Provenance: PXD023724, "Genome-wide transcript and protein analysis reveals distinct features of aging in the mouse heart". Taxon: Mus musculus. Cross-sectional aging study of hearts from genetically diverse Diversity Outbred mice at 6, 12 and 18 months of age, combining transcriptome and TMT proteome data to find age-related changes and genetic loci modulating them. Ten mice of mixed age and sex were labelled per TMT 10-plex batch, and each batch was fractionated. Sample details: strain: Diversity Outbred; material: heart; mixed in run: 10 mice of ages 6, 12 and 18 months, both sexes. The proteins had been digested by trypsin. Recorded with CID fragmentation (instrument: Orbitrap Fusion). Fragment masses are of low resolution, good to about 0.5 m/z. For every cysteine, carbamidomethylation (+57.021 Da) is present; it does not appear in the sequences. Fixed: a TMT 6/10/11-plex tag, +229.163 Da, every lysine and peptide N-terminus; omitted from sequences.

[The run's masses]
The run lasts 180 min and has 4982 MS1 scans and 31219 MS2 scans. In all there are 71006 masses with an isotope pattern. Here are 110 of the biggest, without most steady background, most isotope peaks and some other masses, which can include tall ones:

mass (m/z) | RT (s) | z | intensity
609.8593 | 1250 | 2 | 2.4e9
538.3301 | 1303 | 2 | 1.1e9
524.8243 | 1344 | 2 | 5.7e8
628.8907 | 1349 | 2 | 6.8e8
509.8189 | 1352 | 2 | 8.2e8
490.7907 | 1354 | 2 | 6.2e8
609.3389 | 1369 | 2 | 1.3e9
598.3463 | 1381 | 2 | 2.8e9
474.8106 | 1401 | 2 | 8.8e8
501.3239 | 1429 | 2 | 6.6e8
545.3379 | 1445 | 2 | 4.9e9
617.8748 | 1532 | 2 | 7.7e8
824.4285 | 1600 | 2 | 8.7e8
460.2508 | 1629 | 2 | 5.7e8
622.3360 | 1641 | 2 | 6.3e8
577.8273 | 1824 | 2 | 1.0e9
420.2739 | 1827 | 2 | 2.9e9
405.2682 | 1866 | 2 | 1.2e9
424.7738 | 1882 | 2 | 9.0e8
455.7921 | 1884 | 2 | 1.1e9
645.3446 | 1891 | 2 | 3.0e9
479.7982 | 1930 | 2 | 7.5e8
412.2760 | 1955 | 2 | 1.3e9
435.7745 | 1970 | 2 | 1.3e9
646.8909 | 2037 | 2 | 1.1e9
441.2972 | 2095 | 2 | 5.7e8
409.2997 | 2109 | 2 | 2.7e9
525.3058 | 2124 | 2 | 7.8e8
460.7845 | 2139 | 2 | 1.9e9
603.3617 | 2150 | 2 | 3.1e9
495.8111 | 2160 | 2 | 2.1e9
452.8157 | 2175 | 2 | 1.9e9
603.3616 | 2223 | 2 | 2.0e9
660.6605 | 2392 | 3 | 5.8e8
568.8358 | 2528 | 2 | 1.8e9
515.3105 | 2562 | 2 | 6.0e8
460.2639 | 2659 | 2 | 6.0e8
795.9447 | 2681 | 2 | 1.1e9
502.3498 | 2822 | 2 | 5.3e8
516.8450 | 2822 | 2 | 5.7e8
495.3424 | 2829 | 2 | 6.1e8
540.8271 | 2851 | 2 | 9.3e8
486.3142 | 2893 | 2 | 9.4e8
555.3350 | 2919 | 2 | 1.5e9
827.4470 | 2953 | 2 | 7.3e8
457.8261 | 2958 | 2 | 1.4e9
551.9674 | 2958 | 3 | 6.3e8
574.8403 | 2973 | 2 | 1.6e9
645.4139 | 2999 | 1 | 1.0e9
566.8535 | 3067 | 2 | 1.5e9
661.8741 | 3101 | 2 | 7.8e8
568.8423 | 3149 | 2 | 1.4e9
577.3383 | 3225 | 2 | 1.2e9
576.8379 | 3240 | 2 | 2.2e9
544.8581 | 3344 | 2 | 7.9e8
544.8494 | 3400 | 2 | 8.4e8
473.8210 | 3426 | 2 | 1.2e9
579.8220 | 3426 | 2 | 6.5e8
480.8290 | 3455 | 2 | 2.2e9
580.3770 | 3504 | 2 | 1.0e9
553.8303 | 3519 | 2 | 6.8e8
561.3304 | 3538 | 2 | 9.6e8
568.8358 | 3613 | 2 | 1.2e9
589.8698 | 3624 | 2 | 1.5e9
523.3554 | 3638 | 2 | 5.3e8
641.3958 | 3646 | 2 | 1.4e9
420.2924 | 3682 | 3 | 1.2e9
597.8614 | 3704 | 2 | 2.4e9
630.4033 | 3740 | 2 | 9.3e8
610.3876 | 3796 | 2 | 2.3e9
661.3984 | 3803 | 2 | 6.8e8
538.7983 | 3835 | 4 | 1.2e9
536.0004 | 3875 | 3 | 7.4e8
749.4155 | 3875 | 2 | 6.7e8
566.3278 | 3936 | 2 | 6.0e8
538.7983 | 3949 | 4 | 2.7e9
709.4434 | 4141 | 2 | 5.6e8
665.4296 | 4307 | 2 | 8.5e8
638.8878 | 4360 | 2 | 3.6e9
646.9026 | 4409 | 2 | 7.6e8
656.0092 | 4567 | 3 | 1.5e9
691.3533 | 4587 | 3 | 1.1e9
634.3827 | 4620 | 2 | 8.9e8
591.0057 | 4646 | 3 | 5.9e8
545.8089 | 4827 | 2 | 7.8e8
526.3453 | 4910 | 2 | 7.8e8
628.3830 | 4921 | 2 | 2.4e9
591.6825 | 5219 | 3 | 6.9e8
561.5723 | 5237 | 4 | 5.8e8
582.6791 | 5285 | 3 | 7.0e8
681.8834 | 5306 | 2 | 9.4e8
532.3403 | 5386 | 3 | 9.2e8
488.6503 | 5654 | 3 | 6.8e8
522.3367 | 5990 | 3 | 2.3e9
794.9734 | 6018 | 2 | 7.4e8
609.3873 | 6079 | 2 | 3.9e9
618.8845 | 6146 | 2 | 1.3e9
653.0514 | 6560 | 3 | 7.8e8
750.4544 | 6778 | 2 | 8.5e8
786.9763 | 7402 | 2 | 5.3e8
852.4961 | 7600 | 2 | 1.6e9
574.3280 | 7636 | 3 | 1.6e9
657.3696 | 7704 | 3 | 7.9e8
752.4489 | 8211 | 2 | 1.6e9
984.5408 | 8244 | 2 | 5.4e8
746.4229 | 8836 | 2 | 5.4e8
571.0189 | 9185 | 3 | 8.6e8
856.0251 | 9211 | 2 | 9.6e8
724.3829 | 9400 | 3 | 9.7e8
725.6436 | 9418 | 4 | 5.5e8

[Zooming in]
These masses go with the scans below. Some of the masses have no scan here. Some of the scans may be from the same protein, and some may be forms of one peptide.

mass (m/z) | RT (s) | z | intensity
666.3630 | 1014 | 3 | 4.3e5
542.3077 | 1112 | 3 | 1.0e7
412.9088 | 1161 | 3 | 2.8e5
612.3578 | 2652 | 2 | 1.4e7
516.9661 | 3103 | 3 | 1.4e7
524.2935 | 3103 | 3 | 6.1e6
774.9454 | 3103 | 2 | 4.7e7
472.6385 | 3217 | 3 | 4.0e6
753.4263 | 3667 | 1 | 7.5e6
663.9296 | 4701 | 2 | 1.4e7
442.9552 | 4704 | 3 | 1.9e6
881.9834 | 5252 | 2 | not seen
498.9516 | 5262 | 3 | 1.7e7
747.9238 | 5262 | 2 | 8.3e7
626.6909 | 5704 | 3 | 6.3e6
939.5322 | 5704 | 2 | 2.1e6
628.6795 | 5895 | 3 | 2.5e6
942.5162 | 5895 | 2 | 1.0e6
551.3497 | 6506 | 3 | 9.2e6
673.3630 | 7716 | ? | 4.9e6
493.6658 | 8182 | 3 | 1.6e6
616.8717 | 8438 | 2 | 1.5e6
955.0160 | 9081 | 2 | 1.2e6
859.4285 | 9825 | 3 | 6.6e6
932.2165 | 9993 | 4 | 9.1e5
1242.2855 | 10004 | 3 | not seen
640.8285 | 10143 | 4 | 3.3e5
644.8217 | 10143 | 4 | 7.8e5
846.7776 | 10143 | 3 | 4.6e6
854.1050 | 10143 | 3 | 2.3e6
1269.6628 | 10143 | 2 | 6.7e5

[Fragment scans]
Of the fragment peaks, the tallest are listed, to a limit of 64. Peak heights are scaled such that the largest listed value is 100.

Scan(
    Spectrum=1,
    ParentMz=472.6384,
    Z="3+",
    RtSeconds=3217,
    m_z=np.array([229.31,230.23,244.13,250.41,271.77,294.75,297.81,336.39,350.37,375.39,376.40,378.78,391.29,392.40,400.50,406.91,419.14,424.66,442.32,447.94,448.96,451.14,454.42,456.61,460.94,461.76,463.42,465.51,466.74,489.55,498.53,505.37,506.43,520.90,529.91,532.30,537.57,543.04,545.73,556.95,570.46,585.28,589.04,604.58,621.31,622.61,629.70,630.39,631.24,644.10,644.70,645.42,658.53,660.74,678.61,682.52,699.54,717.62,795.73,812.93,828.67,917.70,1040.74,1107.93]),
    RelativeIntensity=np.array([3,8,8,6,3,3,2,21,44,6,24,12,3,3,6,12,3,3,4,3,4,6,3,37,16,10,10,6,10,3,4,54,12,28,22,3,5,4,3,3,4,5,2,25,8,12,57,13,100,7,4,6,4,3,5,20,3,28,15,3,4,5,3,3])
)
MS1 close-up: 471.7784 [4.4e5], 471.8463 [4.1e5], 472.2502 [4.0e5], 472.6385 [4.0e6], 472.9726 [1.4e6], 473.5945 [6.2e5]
First choice: LRAELVEK, probability 99%
Marked peaks:
376.40,y1
505.37,y2
604.58,y3
717.62,y4
917.70,y6
537.57,y7++
570.46,b3
699.54,b4
350.37,b4++
406.91,b5++
456.61,b6++
1040.74,b7
520.90,b7++
682.52,b4-NH3
466.74,precursor-H2O+++
506.43,y2 isotope

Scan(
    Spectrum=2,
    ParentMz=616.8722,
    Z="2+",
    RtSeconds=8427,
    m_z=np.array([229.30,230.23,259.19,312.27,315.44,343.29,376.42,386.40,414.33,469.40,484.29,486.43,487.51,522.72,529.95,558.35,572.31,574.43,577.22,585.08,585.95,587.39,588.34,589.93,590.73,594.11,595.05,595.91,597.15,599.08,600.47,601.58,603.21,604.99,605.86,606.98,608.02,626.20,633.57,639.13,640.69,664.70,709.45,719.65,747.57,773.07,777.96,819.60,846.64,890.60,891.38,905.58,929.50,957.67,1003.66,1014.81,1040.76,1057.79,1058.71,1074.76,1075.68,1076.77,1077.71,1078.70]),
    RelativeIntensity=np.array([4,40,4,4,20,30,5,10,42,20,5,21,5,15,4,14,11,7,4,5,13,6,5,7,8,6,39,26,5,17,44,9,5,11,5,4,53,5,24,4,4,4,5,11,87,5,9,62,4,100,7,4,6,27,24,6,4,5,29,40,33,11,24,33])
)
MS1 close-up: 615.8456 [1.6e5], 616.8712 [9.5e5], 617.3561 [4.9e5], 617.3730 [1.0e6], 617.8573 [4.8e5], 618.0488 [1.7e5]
First choice: LAWFPLTR, probability 99%
Marked peaks:
486.43,y4
633.57,y5
819.60,y6
890.60,y7
343.29,b1
414.33,b2
600.47,b3
747.57,b4
957.67,b6
1058.71,b7
259.19,y2-NH3
469.40,y4-NH3
1040.76,b7-H2O
315.44,a1
386.40,a2
608.02,precursor-H2O++
487.51,y4 isotope
601.58,b3 isotope

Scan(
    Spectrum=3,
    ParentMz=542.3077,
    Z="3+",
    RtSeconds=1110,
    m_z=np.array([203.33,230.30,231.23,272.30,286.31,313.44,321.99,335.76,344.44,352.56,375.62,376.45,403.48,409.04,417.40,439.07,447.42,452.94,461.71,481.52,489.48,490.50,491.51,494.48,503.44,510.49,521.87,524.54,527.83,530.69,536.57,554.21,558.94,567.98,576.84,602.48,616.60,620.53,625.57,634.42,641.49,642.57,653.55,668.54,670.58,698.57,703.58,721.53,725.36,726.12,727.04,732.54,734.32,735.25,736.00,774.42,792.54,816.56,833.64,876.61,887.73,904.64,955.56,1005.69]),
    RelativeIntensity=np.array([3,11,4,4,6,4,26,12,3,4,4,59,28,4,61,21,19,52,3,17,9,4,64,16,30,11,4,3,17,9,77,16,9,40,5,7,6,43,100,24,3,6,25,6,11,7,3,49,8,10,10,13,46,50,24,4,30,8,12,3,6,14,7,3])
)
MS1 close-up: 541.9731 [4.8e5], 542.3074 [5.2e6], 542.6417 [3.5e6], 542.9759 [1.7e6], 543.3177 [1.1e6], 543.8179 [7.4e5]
First choice: RGQVYATEDK, probability 99%
Marked peaks:
376.45,y1
491.51,y2
620.53,y3
721.53,y4
792.54,y5
955.56,y6
527.83,y7++
286.31,b3++
670.58,b4
335.76,b4++
833.64,b5
417.40,b5++
904.64,b6
452.94,b6++
1005.69,b7
503.44,b7++
567.98,b8++
625.57,b9++
602.48,y3-H2O
703.58,y4-H2O
653.55,b4-NH3
816.56,b5-NH3
494.48,b7-H2O++
558.94,b8-H2O++
642.57,a4
536.57,precursor-H2O+++

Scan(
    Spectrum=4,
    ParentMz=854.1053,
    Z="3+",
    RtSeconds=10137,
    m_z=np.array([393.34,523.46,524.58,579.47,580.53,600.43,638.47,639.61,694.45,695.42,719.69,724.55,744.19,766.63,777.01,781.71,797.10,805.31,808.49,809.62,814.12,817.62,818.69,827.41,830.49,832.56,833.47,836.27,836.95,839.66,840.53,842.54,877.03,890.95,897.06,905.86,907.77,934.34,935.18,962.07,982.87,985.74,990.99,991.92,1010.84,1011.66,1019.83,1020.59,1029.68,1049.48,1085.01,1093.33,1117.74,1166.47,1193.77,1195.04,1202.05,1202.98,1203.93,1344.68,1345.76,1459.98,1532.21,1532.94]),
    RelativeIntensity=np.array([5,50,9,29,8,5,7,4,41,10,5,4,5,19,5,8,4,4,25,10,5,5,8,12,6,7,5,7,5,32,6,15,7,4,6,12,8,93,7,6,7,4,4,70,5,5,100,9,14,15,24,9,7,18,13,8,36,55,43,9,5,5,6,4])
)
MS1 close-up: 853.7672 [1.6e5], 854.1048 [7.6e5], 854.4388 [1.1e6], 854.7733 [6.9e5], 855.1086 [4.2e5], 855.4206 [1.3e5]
First choice: YADDSFTPAFVSTVGIDFK plus a sodium ion in place of a proton (+21.982 Da), site not determined, probability 90%
Marked peaks:
523.46,y2
830.49,y5
1117.74,y8
766.63,y12++
934.34,y15++
991.92,y16++
1049.48,y17++
1085.01,y18++
393.34,b1
579.47,b3
694.45,b4
1029.68,b7
1344.68,b10
1019.83,b17++
1093.33,b18++
524.58,y2 isotope
580.53,b3 isotope
695.42,b4 isotope
1345.76,b10 isotope

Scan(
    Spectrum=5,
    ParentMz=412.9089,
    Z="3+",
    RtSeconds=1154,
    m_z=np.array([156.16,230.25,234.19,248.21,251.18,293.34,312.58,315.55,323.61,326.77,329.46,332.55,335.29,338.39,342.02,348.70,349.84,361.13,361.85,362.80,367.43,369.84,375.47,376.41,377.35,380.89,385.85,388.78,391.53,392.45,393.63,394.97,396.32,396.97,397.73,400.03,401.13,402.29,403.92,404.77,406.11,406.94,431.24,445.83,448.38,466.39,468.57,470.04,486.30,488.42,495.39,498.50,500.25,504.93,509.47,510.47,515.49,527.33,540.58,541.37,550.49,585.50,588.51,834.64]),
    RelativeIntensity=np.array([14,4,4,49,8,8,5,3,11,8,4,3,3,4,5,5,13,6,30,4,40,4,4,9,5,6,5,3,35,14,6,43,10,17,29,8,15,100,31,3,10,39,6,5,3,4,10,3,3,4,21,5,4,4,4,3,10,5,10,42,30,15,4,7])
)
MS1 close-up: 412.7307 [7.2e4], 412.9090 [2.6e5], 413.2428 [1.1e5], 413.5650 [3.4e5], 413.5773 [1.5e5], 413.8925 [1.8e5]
First choice: no peptide assigned

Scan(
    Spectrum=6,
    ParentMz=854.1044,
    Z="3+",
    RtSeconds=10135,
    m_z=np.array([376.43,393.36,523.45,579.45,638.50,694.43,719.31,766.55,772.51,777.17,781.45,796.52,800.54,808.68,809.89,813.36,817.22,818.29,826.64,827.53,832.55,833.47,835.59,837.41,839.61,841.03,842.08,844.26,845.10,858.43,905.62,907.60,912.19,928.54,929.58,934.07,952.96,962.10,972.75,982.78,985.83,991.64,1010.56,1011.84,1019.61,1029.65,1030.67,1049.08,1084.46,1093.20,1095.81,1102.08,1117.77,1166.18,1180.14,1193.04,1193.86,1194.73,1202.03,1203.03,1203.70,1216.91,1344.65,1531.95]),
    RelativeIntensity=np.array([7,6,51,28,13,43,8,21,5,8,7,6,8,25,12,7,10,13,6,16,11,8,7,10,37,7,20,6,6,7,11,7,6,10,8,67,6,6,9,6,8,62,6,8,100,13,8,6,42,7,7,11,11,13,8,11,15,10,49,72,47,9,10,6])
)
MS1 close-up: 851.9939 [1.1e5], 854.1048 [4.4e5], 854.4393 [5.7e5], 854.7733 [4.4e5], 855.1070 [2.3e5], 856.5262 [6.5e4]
First choice: no peptide assigned

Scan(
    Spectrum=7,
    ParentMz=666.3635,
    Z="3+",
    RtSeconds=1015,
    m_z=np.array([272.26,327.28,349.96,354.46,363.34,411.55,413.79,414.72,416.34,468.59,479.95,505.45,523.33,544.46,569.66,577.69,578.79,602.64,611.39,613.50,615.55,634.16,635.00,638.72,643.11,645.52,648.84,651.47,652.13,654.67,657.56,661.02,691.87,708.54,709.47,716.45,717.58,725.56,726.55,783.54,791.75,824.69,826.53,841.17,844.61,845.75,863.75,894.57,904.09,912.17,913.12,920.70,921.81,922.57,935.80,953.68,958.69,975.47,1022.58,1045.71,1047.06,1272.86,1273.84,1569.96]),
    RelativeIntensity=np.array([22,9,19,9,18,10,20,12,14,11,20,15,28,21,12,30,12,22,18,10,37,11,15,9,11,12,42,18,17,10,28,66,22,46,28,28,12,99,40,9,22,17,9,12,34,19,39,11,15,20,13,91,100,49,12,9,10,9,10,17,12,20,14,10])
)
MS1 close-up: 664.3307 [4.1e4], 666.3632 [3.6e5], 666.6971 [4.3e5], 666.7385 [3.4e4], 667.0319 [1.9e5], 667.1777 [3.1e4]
First choice: SVQATQNSQVPAERPR, probability 99%
Marked peaks:
272.26,y2
725.56,y6
363.34,y6++
824.69,y7
577.69,y10++
691.87,y12++
791.75,y14++
841.17,y15++
416.34,b2
544.46,b3
615.55,b4
716.45,b5
844.61,b6
958.69,b7
1045.71,b8
523.33,b8++
1272.86,b10
1569.96,b13
863.75,b14++
912.17,b15++
708.54,y6-NH3
826.53,b6-H2O
717.58,b5 isotope
726.55,y6 isotope
845.75,b6 isotope
1273.84,b10 isotope

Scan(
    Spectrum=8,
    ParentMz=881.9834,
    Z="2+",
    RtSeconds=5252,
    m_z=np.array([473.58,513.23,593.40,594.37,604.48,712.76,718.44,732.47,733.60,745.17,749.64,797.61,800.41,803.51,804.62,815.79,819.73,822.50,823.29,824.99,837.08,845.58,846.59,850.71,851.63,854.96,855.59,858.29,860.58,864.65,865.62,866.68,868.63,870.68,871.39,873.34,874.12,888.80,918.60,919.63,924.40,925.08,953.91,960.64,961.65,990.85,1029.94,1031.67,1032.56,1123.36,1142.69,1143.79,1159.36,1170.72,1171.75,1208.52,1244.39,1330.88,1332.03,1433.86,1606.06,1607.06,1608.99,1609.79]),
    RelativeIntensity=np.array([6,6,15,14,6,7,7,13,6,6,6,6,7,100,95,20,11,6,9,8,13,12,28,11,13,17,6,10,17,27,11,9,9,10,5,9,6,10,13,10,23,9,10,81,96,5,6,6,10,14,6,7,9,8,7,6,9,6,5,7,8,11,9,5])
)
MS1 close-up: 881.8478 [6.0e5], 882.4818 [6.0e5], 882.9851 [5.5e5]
First choice: TICQLDPICGK, probability 99%
Marked peaks:
593.40,y3
803.51,y5
918.60,y6
1031.67,y7
604.48,b3
732.47,b4
845.58,b5
960.64,b6
1170.72,b8
1330.88,b9
873.34,precursor-H2O++
733.60,b4 isotope
1171.75,b8 isotope
1332.03,b9 isotope

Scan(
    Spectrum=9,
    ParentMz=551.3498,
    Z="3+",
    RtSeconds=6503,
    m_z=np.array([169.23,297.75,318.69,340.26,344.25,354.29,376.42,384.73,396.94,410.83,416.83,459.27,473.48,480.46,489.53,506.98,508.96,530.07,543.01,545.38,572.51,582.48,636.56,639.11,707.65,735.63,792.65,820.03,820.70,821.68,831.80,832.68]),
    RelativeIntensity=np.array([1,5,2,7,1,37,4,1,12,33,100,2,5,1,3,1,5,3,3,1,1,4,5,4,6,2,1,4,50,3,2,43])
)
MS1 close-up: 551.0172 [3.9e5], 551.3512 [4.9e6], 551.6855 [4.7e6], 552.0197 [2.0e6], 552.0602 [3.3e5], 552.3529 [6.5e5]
First choice: IHNLIPVM(ox)LK, probability 99%
Marked peaks:
376.42,y1
489.53,y2
636.56,y3
735.63,y4
832.68,y5
416.83,y5++
473.48,y6++
530.07,y7++
480.46,b2
297.75,b3++
707.65,b4
354.29,b4++
820.70,b5
410.83,b5++
508.96,b7++
582.48,b8++
639.11,b9++
821.68,b5 isotope

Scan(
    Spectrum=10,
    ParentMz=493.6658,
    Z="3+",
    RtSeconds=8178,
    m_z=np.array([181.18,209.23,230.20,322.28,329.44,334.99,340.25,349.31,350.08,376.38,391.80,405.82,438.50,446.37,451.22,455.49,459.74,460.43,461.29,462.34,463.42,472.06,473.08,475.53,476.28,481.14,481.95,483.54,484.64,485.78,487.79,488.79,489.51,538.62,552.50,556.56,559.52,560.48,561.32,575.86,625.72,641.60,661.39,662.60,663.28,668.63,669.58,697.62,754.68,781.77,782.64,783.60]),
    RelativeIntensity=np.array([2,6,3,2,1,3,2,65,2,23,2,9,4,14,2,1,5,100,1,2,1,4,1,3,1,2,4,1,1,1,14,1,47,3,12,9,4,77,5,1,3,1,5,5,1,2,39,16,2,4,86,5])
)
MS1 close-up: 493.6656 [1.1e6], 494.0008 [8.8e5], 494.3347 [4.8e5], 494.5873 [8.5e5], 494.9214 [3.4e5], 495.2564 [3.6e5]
First choice: VVGALLHALK, probability 99%
Marked peaks:
376.38,y1
489.51,y2
560.48,y3
697.62,y4
349.31,y4++
405.82,y5++
462.34,y6++
556.56,b4
669.58,b5
782.64,b6
391.80,b6++
460.43,b7++
552.50,b9++
487.79,precursor-H2O+++
561.32,y3 isotope
783.60,b6 isotope

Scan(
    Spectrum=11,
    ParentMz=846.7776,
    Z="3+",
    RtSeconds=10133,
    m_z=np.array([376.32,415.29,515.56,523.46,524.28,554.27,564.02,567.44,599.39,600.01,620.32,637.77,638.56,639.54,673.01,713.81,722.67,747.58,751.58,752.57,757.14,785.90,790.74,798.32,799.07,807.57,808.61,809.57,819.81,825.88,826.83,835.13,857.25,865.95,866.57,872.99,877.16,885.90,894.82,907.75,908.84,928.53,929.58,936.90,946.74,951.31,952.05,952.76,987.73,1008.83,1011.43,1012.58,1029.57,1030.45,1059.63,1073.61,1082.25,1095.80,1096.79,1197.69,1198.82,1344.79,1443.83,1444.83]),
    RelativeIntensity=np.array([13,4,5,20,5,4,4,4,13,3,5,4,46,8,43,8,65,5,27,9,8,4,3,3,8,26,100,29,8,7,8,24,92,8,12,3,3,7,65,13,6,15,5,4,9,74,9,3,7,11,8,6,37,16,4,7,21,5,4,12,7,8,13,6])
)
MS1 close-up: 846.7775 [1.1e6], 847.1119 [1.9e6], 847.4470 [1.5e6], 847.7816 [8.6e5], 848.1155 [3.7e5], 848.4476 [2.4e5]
Relative to scan 4, this peptide measures about 21.98 Da lighter. Shared peaks include that scan's b7, b10 and y2. Moved by the same mass, divided by the ion's charge: that scan's b18++ to 1082.25, y5 to 808.61, y8 to 1095.80.
First choice: YADDSFTPAFVSTVGIDFK, probability 99%
Marked peaks:
376.32,y1
523.46,y2
638.56,y3
751.58,y4
808.61,y5
907.75,y6
1095.80,y8
928.53,b6
1029.57,b7
1197.69,b9
599.39,b9++
1344.79,b10
673.01,b10++
1443.83,b11
722.67,b11++
865.95,b14++
894.82,b15++
951.31,b16++
1082.25,b18++
757.14,b12-H2O++
807.57,b13-H2O++
857.25,b14-H2O++
1008.83,b17++ or y7
524.28,y2 isotope
639.54,y3 isotope
752.57,y4 isotope
809.57,y5 isotope
908.84,y6 isotope
929.58,b6 isotope
1030.45,b7 isotope
1096.79,y8 isotope
1198.82,b9 isotope
1444.83,b11 isotope

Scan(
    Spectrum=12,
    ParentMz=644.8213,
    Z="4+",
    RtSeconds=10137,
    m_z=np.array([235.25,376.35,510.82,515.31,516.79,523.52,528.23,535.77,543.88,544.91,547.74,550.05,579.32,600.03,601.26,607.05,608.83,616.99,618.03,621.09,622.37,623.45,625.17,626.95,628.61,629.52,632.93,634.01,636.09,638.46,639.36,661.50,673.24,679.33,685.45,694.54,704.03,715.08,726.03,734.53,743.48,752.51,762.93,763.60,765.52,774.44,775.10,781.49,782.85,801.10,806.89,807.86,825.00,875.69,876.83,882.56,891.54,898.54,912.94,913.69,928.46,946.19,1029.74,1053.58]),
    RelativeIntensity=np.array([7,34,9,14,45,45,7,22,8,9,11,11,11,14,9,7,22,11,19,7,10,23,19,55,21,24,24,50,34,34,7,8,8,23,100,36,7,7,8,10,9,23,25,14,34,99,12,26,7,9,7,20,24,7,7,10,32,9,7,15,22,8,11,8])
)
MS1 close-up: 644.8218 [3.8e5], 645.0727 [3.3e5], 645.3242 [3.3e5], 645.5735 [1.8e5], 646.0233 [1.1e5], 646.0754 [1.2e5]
Relative to scan 11, this peptide measures about 37.95 Da heavier. Recurring here: that scan's b6, b10++, y1 and y2.
First choice: YADDSFTPAFVSTVGIDFK, carrying a calcium ion in place of two protons (+37.947 Da) at an undetermined site, probability 90%
Marked peaks:
376.35,y1
523.52,y2
616.99,y9++
726.03,y11++
774.44,y12++
825.00,y13++
898.54,y14++
579.32,b3
694.54,b4
781.49,b5
928.46,b6
673.24,b10++
1029.74,b7 or y7-NH3

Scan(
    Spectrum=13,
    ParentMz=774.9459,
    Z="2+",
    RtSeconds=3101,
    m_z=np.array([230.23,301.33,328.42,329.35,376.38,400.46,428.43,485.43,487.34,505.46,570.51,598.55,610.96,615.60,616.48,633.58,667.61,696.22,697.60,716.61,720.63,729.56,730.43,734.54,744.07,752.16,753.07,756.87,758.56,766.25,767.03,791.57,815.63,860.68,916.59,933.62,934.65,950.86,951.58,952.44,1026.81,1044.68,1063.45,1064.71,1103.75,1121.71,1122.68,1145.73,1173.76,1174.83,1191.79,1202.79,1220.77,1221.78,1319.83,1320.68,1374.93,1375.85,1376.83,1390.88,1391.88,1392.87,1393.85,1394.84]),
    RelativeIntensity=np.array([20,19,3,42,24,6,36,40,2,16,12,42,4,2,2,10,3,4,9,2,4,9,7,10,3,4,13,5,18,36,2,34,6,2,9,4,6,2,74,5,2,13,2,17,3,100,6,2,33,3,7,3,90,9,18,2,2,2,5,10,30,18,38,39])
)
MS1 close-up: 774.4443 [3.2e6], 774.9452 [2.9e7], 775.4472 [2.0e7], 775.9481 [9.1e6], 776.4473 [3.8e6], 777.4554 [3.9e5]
First choice: VVGICGTQEK, probability 99%
Marked peaks:
376.38,y1
505.46,y2
633.58,y3
734.54,y4
791.57,y5
951.58,y6
1064.71,y7
1121.71,y8
1220.77,y9
610.96,y9++
329.35,b1
428.43,b2
485.43,b3
598.55,b4
758.56,b5
815.63,b6
916.59,b7
1044.68,b8
1173.76,b9
487.34,y2-H2O
615.60,y3-H2O
716.61,y4-H2O
933.62,y6-H2O
934.65,y6-NH3
1103.75,y8-H2O
1202.79,y9-H2O
1026.81,b8-H2O
301.33,a1
400.46,a2
570.51,a4
1145.73,a9
766.25,precursor-H2O++
952.44,y6 isotope
1122.68,y8 isotope
1174.83,b9 isotope
1221.78,y9 isotope

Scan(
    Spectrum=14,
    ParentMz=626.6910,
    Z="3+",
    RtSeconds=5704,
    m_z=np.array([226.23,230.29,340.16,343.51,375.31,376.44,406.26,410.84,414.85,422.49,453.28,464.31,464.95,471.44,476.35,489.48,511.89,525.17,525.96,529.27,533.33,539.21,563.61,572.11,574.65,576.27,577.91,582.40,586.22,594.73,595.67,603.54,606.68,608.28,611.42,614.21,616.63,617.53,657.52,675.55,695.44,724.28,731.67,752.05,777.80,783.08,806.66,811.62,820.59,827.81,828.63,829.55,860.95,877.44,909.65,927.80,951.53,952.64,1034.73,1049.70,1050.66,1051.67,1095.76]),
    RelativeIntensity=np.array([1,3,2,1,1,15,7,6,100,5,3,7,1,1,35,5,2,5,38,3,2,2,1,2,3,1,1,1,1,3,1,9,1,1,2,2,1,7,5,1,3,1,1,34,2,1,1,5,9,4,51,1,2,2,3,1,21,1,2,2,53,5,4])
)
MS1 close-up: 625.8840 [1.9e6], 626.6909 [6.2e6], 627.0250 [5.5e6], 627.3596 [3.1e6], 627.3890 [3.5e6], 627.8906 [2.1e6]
First choice: EANIYMVPQNIK, probability 99%
Marked peaks:
376.44,y1
489.48,y2
603.54,y3
828.63,y5
414.85,y5++
464.31,y6++
611.42,y8++
657.52,b4
820.59,b5
410.84,b5++
951.53,b6
476.35,b6++
1050.66,b7
525.96,b7++
574.65,b8++
695.44,b10++
752.05,b11++
811.62,y5-NH3
829.55,y5 isotope
952.64,b6 isotope
1051.67,b7 isotope

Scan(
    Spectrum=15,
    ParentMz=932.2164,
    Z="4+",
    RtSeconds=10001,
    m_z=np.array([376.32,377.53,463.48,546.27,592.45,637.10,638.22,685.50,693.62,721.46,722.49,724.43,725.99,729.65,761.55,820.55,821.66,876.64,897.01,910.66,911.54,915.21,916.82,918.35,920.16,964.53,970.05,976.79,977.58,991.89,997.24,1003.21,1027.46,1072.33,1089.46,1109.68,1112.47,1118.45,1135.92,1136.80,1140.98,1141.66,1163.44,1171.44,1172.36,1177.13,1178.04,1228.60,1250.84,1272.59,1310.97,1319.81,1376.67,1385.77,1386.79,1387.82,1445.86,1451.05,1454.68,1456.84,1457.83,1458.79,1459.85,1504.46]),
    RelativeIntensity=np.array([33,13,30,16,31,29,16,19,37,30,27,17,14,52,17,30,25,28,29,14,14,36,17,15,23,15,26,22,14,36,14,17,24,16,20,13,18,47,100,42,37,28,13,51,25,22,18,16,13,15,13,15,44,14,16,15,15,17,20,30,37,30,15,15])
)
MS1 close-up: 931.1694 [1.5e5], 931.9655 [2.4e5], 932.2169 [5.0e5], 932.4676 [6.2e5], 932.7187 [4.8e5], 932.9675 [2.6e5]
First choice: M(ox)NEDTGTDYLAPWQLAQVADGGGIGVVEESK with an M+1 precursor, probability 75%; M(ox)N(deam)EDTGTDYLAPWQLAQVADGGGIGVVEESK, probability 10%; other, probability 15%
Marked peaks under the best match:
376.32,y1
463.48,y2
592.45,y3
721.46,y4
820.55,y5
1109.68,b8
1272.59,b9
1385.77,b10
693.62,b10++
1456.84,b11

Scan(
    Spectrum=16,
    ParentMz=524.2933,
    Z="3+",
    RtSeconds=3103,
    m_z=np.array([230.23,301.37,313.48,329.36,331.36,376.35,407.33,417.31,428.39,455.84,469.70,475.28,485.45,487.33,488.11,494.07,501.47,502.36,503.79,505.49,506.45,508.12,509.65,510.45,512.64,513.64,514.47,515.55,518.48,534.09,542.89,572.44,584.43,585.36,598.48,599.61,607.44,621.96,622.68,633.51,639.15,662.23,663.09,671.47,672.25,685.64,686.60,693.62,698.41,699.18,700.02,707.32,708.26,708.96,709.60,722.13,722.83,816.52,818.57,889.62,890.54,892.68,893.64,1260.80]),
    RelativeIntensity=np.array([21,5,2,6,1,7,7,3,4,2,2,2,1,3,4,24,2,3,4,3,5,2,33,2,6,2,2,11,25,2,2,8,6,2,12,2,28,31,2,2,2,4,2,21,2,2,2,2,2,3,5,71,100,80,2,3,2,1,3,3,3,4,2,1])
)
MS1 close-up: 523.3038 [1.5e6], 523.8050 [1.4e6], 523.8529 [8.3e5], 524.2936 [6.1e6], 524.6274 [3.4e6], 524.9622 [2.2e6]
First choice: none found

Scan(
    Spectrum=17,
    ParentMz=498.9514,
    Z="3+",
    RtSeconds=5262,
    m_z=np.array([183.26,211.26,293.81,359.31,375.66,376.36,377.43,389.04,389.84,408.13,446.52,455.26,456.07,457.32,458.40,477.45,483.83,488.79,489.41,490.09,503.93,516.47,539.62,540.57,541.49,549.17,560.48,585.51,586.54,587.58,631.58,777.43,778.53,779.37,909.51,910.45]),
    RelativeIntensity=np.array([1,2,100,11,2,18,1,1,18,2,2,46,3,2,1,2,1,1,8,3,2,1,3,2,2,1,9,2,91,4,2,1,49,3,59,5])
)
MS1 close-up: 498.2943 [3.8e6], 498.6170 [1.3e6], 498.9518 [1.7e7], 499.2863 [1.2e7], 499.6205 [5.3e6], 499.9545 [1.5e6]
First choice: QSADFMPLK, probability 99%
Marked peaks:
376.36,y1
489.41,y2
586.54,y3
293.81,y3++
778.53,b5
389.84,b5++
909.51,b6
455.26,b6++
503.93,b7++
446.52,b6-H2O++
359.31,y4++ or y1-NH3
560.48,b8++ or y8-H2O++
377.43,y1 isotope
587.58,y3 isotope
779.37,b5 isotope
910.45,b6 isotope

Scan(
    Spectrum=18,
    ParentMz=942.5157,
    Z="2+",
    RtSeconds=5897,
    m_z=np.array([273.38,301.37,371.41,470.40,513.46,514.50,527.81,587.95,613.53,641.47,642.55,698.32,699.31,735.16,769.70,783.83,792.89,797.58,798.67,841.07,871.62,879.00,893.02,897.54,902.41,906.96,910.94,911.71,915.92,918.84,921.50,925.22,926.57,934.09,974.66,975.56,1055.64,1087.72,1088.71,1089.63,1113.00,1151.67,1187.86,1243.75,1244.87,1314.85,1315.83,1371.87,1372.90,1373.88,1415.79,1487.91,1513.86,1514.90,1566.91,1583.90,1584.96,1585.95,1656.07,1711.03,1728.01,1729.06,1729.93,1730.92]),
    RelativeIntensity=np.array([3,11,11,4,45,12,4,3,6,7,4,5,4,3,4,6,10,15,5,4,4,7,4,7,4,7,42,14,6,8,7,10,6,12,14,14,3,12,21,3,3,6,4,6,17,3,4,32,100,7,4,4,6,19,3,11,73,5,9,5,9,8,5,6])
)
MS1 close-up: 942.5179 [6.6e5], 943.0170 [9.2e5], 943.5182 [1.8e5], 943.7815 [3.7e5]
First choice: APN(deam)GAGVLGSCSLVPVR, probability 99%
Marked peaks:
371.41,y3
470.40,y4
974.66,y9
1087.72,y10
1243.75,y12
1314.85,y13
1371.87,y14
1583.90,y16
792.89,y16++
301.37,b1
513.46,b3
641.47,b5
797.58,b7
1513.86,b14
1566.91,y16-NH3
273.38,a1
613.53,a5
769.70,a7
514.50,b3 isotope
642.55,b5 isotope
798.67,b7 isotope

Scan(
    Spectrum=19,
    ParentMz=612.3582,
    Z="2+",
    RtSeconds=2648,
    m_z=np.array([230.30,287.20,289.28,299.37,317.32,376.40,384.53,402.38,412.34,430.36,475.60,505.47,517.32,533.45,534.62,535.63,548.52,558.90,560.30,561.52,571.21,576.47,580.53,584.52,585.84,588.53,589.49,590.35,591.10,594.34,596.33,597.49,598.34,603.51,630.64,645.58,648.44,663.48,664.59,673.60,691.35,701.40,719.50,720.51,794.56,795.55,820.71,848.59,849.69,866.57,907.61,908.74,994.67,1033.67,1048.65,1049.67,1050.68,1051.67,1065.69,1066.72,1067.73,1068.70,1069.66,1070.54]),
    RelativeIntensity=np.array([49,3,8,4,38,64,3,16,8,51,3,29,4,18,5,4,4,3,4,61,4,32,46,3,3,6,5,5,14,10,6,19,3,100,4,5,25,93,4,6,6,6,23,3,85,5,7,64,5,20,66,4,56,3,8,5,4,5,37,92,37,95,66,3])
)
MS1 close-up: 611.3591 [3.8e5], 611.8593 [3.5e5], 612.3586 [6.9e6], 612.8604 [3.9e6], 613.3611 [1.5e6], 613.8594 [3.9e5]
First choice: SLMSAEK, probability 99%
Marked peaks:
376.40,y1
505.47,y2
576.47,y3
663.48,y4
794.56,y5
907.61,y6
317.32,b1
430.36,b2
561.52,b3
648.44,b4
719.50,b5
848.59,b6
645.58,y4-H2O
412.34,b2-H2O
701.40,b5-H2O
289.28,a1
402.38,a2
533.45,a3
603.51,precursor-H2O++
664.59,y4 isotope
720.51,b5 isotope
795.55,y5 isotope
849.69,b6 isotope
908.74,y6 isotope

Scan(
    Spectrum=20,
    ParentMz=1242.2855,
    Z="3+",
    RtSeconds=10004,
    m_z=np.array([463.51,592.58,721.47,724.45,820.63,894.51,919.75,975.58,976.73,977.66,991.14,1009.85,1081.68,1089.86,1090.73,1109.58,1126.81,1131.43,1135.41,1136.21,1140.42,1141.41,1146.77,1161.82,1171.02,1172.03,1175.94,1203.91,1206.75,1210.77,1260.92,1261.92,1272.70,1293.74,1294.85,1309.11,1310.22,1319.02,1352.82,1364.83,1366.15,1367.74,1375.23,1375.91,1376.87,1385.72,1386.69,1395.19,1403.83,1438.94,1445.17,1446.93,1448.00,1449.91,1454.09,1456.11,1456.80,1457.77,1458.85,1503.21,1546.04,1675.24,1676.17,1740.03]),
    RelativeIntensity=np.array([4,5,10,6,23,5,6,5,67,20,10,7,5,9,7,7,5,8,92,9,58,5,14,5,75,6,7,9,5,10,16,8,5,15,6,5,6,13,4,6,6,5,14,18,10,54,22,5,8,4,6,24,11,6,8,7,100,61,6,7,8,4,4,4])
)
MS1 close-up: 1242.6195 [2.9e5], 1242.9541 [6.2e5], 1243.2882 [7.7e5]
First choice: M(ox)NEDTGTDYLAPWQLAQVADGGGIGVVEESK, probability 99%
Marked peaks:
463.51,y2
592.58,y3
721.47,y4
820.63,y5
919.75,y6
976.73,y7
1089.86,y8
1146.77,y9
1203.91,y10
1260.92,y11
1375.91,y12
1446.93,y13
1546.04,y14
1135.41,y20++
1171.02,y21++
1309.11,y23++
1109.58,b8
1272.70,b9
1385.72,b10
1456.80,b11
1740.03,b13
991.14,b15++
1140.42,b18++
1175.94,b19++
1319.02,b23++
1375.23,b24++
1403.83,b25++
1161.82,y21-H2O++
1367.74,b10-H2O
977.66,y7 isotope
1376.87,y12 isotope
1386.69,b10 isotope
1448.00,y13 isotope
1457.77,b11 isotope

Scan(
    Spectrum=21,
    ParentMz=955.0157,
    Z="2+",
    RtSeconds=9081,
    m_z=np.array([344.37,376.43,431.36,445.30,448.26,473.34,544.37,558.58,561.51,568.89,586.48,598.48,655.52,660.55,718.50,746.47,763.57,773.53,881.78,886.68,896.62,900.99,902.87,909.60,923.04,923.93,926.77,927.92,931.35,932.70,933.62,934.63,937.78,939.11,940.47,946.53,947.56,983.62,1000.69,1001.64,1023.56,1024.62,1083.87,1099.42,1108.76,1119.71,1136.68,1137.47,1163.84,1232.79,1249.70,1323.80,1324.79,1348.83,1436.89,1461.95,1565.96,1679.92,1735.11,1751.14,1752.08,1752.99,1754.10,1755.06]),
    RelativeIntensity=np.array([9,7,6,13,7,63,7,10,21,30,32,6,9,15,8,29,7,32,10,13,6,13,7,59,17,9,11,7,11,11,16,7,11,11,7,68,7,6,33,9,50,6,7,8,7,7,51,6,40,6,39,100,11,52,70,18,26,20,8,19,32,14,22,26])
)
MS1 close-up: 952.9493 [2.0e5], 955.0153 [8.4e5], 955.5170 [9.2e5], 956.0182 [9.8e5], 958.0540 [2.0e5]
First choice: NEICYNILVLCLR, probability 99%
Marked peaks:
448.26,y3
561.51,y4
660.55,y5
773.53,y6
886.68,y7
1000.69,y8
1163.84,y9
1323.80,y10
1436.89,y11
1565.96,y12
344.37,b1
473.34,b2
586.48,b3
746.47,b4
909.60,b5
1023.56,b6
1136.68,b7
1249.70,b8
1348.83,b9
1461.95,b10
1735.11,b12
431.36,y3-NH3
544.37,y4-NH3
983.62,y8-NH3
1119.71,b7-NH3
1232.79,b8-NH3
445.30,a2
558.58,a3
718.50,a4
1108.76,a7
1001.64,y8 isotope
1024.62,b6 isotope
1324.79,y10 isotope

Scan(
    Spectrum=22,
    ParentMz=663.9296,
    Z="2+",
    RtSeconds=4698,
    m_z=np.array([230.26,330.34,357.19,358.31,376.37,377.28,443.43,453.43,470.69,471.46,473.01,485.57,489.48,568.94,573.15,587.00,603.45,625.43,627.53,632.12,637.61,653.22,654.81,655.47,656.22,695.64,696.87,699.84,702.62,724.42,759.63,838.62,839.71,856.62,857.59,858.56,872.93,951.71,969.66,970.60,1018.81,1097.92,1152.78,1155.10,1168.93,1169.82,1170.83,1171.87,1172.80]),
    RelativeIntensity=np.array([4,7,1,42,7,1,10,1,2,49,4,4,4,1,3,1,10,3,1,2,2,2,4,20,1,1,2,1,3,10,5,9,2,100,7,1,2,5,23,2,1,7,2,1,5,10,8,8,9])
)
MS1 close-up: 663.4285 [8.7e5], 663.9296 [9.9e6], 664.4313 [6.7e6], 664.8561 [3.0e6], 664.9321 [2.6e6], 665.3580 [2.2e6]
First choice: QLPGVNIK, probability 99%
Marked peaks:
376.37,y1
489.48,y2
603.45,y3
702.62,y4
759.63,y5
856.62,y6
969.66,y7
485.57,y7++
358.31,b1
625.43,b4
724.42,b5
838.62,b6
951.71,b7
453.43,b2-H2O
330.34,a1
443.43,a2
471.46,b2 or y2-H2O
377.28,y1 isotope
839.71,b6 isotope
857.59,y6 isotope
970.60,y7 isotope

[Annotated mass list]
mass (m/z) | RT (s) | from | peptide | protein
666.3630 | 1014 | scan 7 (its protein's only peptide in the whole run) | SVQATQNSQVPAERPR | Dap3 (rests on one peptide)
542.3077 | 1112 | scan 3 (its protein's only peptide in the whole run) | RGQVYATEDK | Popdc1 (rests on one peptide)
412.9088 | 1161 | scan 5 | not assigned | -
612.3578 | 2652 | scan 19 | SLMSAEK | Slc12a7
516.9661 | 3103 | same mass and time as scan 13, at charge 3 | VVGICGTQEK | Ptgr2
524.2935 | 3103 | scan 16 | not assigned | -
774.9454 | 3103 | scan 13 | VVGICGTQEK | Ptgr2
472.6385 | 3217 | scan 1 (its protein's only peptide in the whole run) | LRAELVEK | Isy1 (rests on one peptide)
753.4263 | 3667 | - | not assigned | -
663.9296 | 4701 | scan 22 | QLPGVNIK | Dysf
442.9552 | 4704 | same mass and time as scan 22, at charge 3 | QLPGVNIK | Dysf
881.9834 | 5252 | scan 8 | TICQLDPICGK | Fbn1
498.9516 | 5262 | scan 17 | QSADFMPLK | Coq8a
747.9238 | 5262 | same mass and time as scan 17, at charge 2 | QSADFMPLK | Coq8a
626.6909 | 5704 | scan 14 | EANIYMVPQNIK | Dysf
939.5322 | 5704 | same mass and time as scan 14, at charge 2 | EANIYMVPQNIK | Dysf
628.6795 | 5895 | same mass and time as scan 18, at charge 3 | APN(deam)GAGVLGSCSLVPVR | Epb42
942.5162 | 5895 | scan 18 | APN(deam)GAGVLGSCSLVPVR | Epb42
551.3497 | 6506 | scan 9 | IHNLIPVM(ox)LK | Coq8a
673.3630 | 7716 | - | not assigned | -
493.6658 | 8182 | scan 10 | VVGALLHALK | Epb42
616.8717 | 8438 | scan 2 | LAWFPLTR | Dysf
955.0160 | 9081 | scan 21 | NEICYNILVLCLR | Coq8a
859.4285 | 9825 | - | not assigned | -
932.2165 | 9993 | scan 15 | M(ox)NEDTGTDYLAPWQLAQVADGGGIGVVEESK with an M+1 precursor (modification uncertain) | Ptgr2
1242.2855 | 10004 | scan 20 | M(ox)NEDTGTDYLAPWQLAQVADGGGIGVVEESK | Ptgr2
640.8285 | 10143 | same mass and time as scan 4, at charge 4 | YADDSFTPAFVSTVGIDFK plus a sodium ion in place of a proton (+21.982 Da), site not determined | Rab3d (or a close relative)
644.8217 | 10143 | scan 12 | YADDSFTPAFVSTVGIDFK with a calcium ion in place of two protons (+37.947 Da) (unlocalised) | Rab3d (or a close relative)
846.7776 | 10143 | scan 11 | YADDSFTPAFVSTVGIDFK | Rab3d (or a close relative)
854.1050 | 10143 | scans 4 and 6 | YADDSFTPAFVSTVGIDFK and a sodium ion in place of a proton (+21.982 Da), position not fixed by the fragments | Rab3d (or a close relative)
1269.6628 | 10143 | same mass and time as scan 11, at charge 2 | YADDSFTPAFVSTVGIDFK | Rab3d (or a close relative)

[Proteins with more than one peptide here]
- Scans 2, 14 and 22: 3 peptides of Dysferlin (Dysf, Q9ESD7). These scans cover residues 233-240, 1265-1272 and 1325-1336 of its 2090 residues.
- Scans 9, 17 and 21: 3 peptides of Atypical kinase COQ8A, mitochondrial (Coq8a, Q60936). These scans cover residues 299-307, 462-474 and 584-593 of its 645 residues.
- Scans 10 and 18: 2 peptides of Protein 4.2 (Epb42, P49222). These scans cover residues 214-223 and 353-369 of its 691 residues.
- Scans 13, 15 and 20: 2 peptides of Prostaglandin reductase 2 (Ptgr2, Q8VDQ1). These scans cover residues 56-86 and 183-192 of its 351 residues.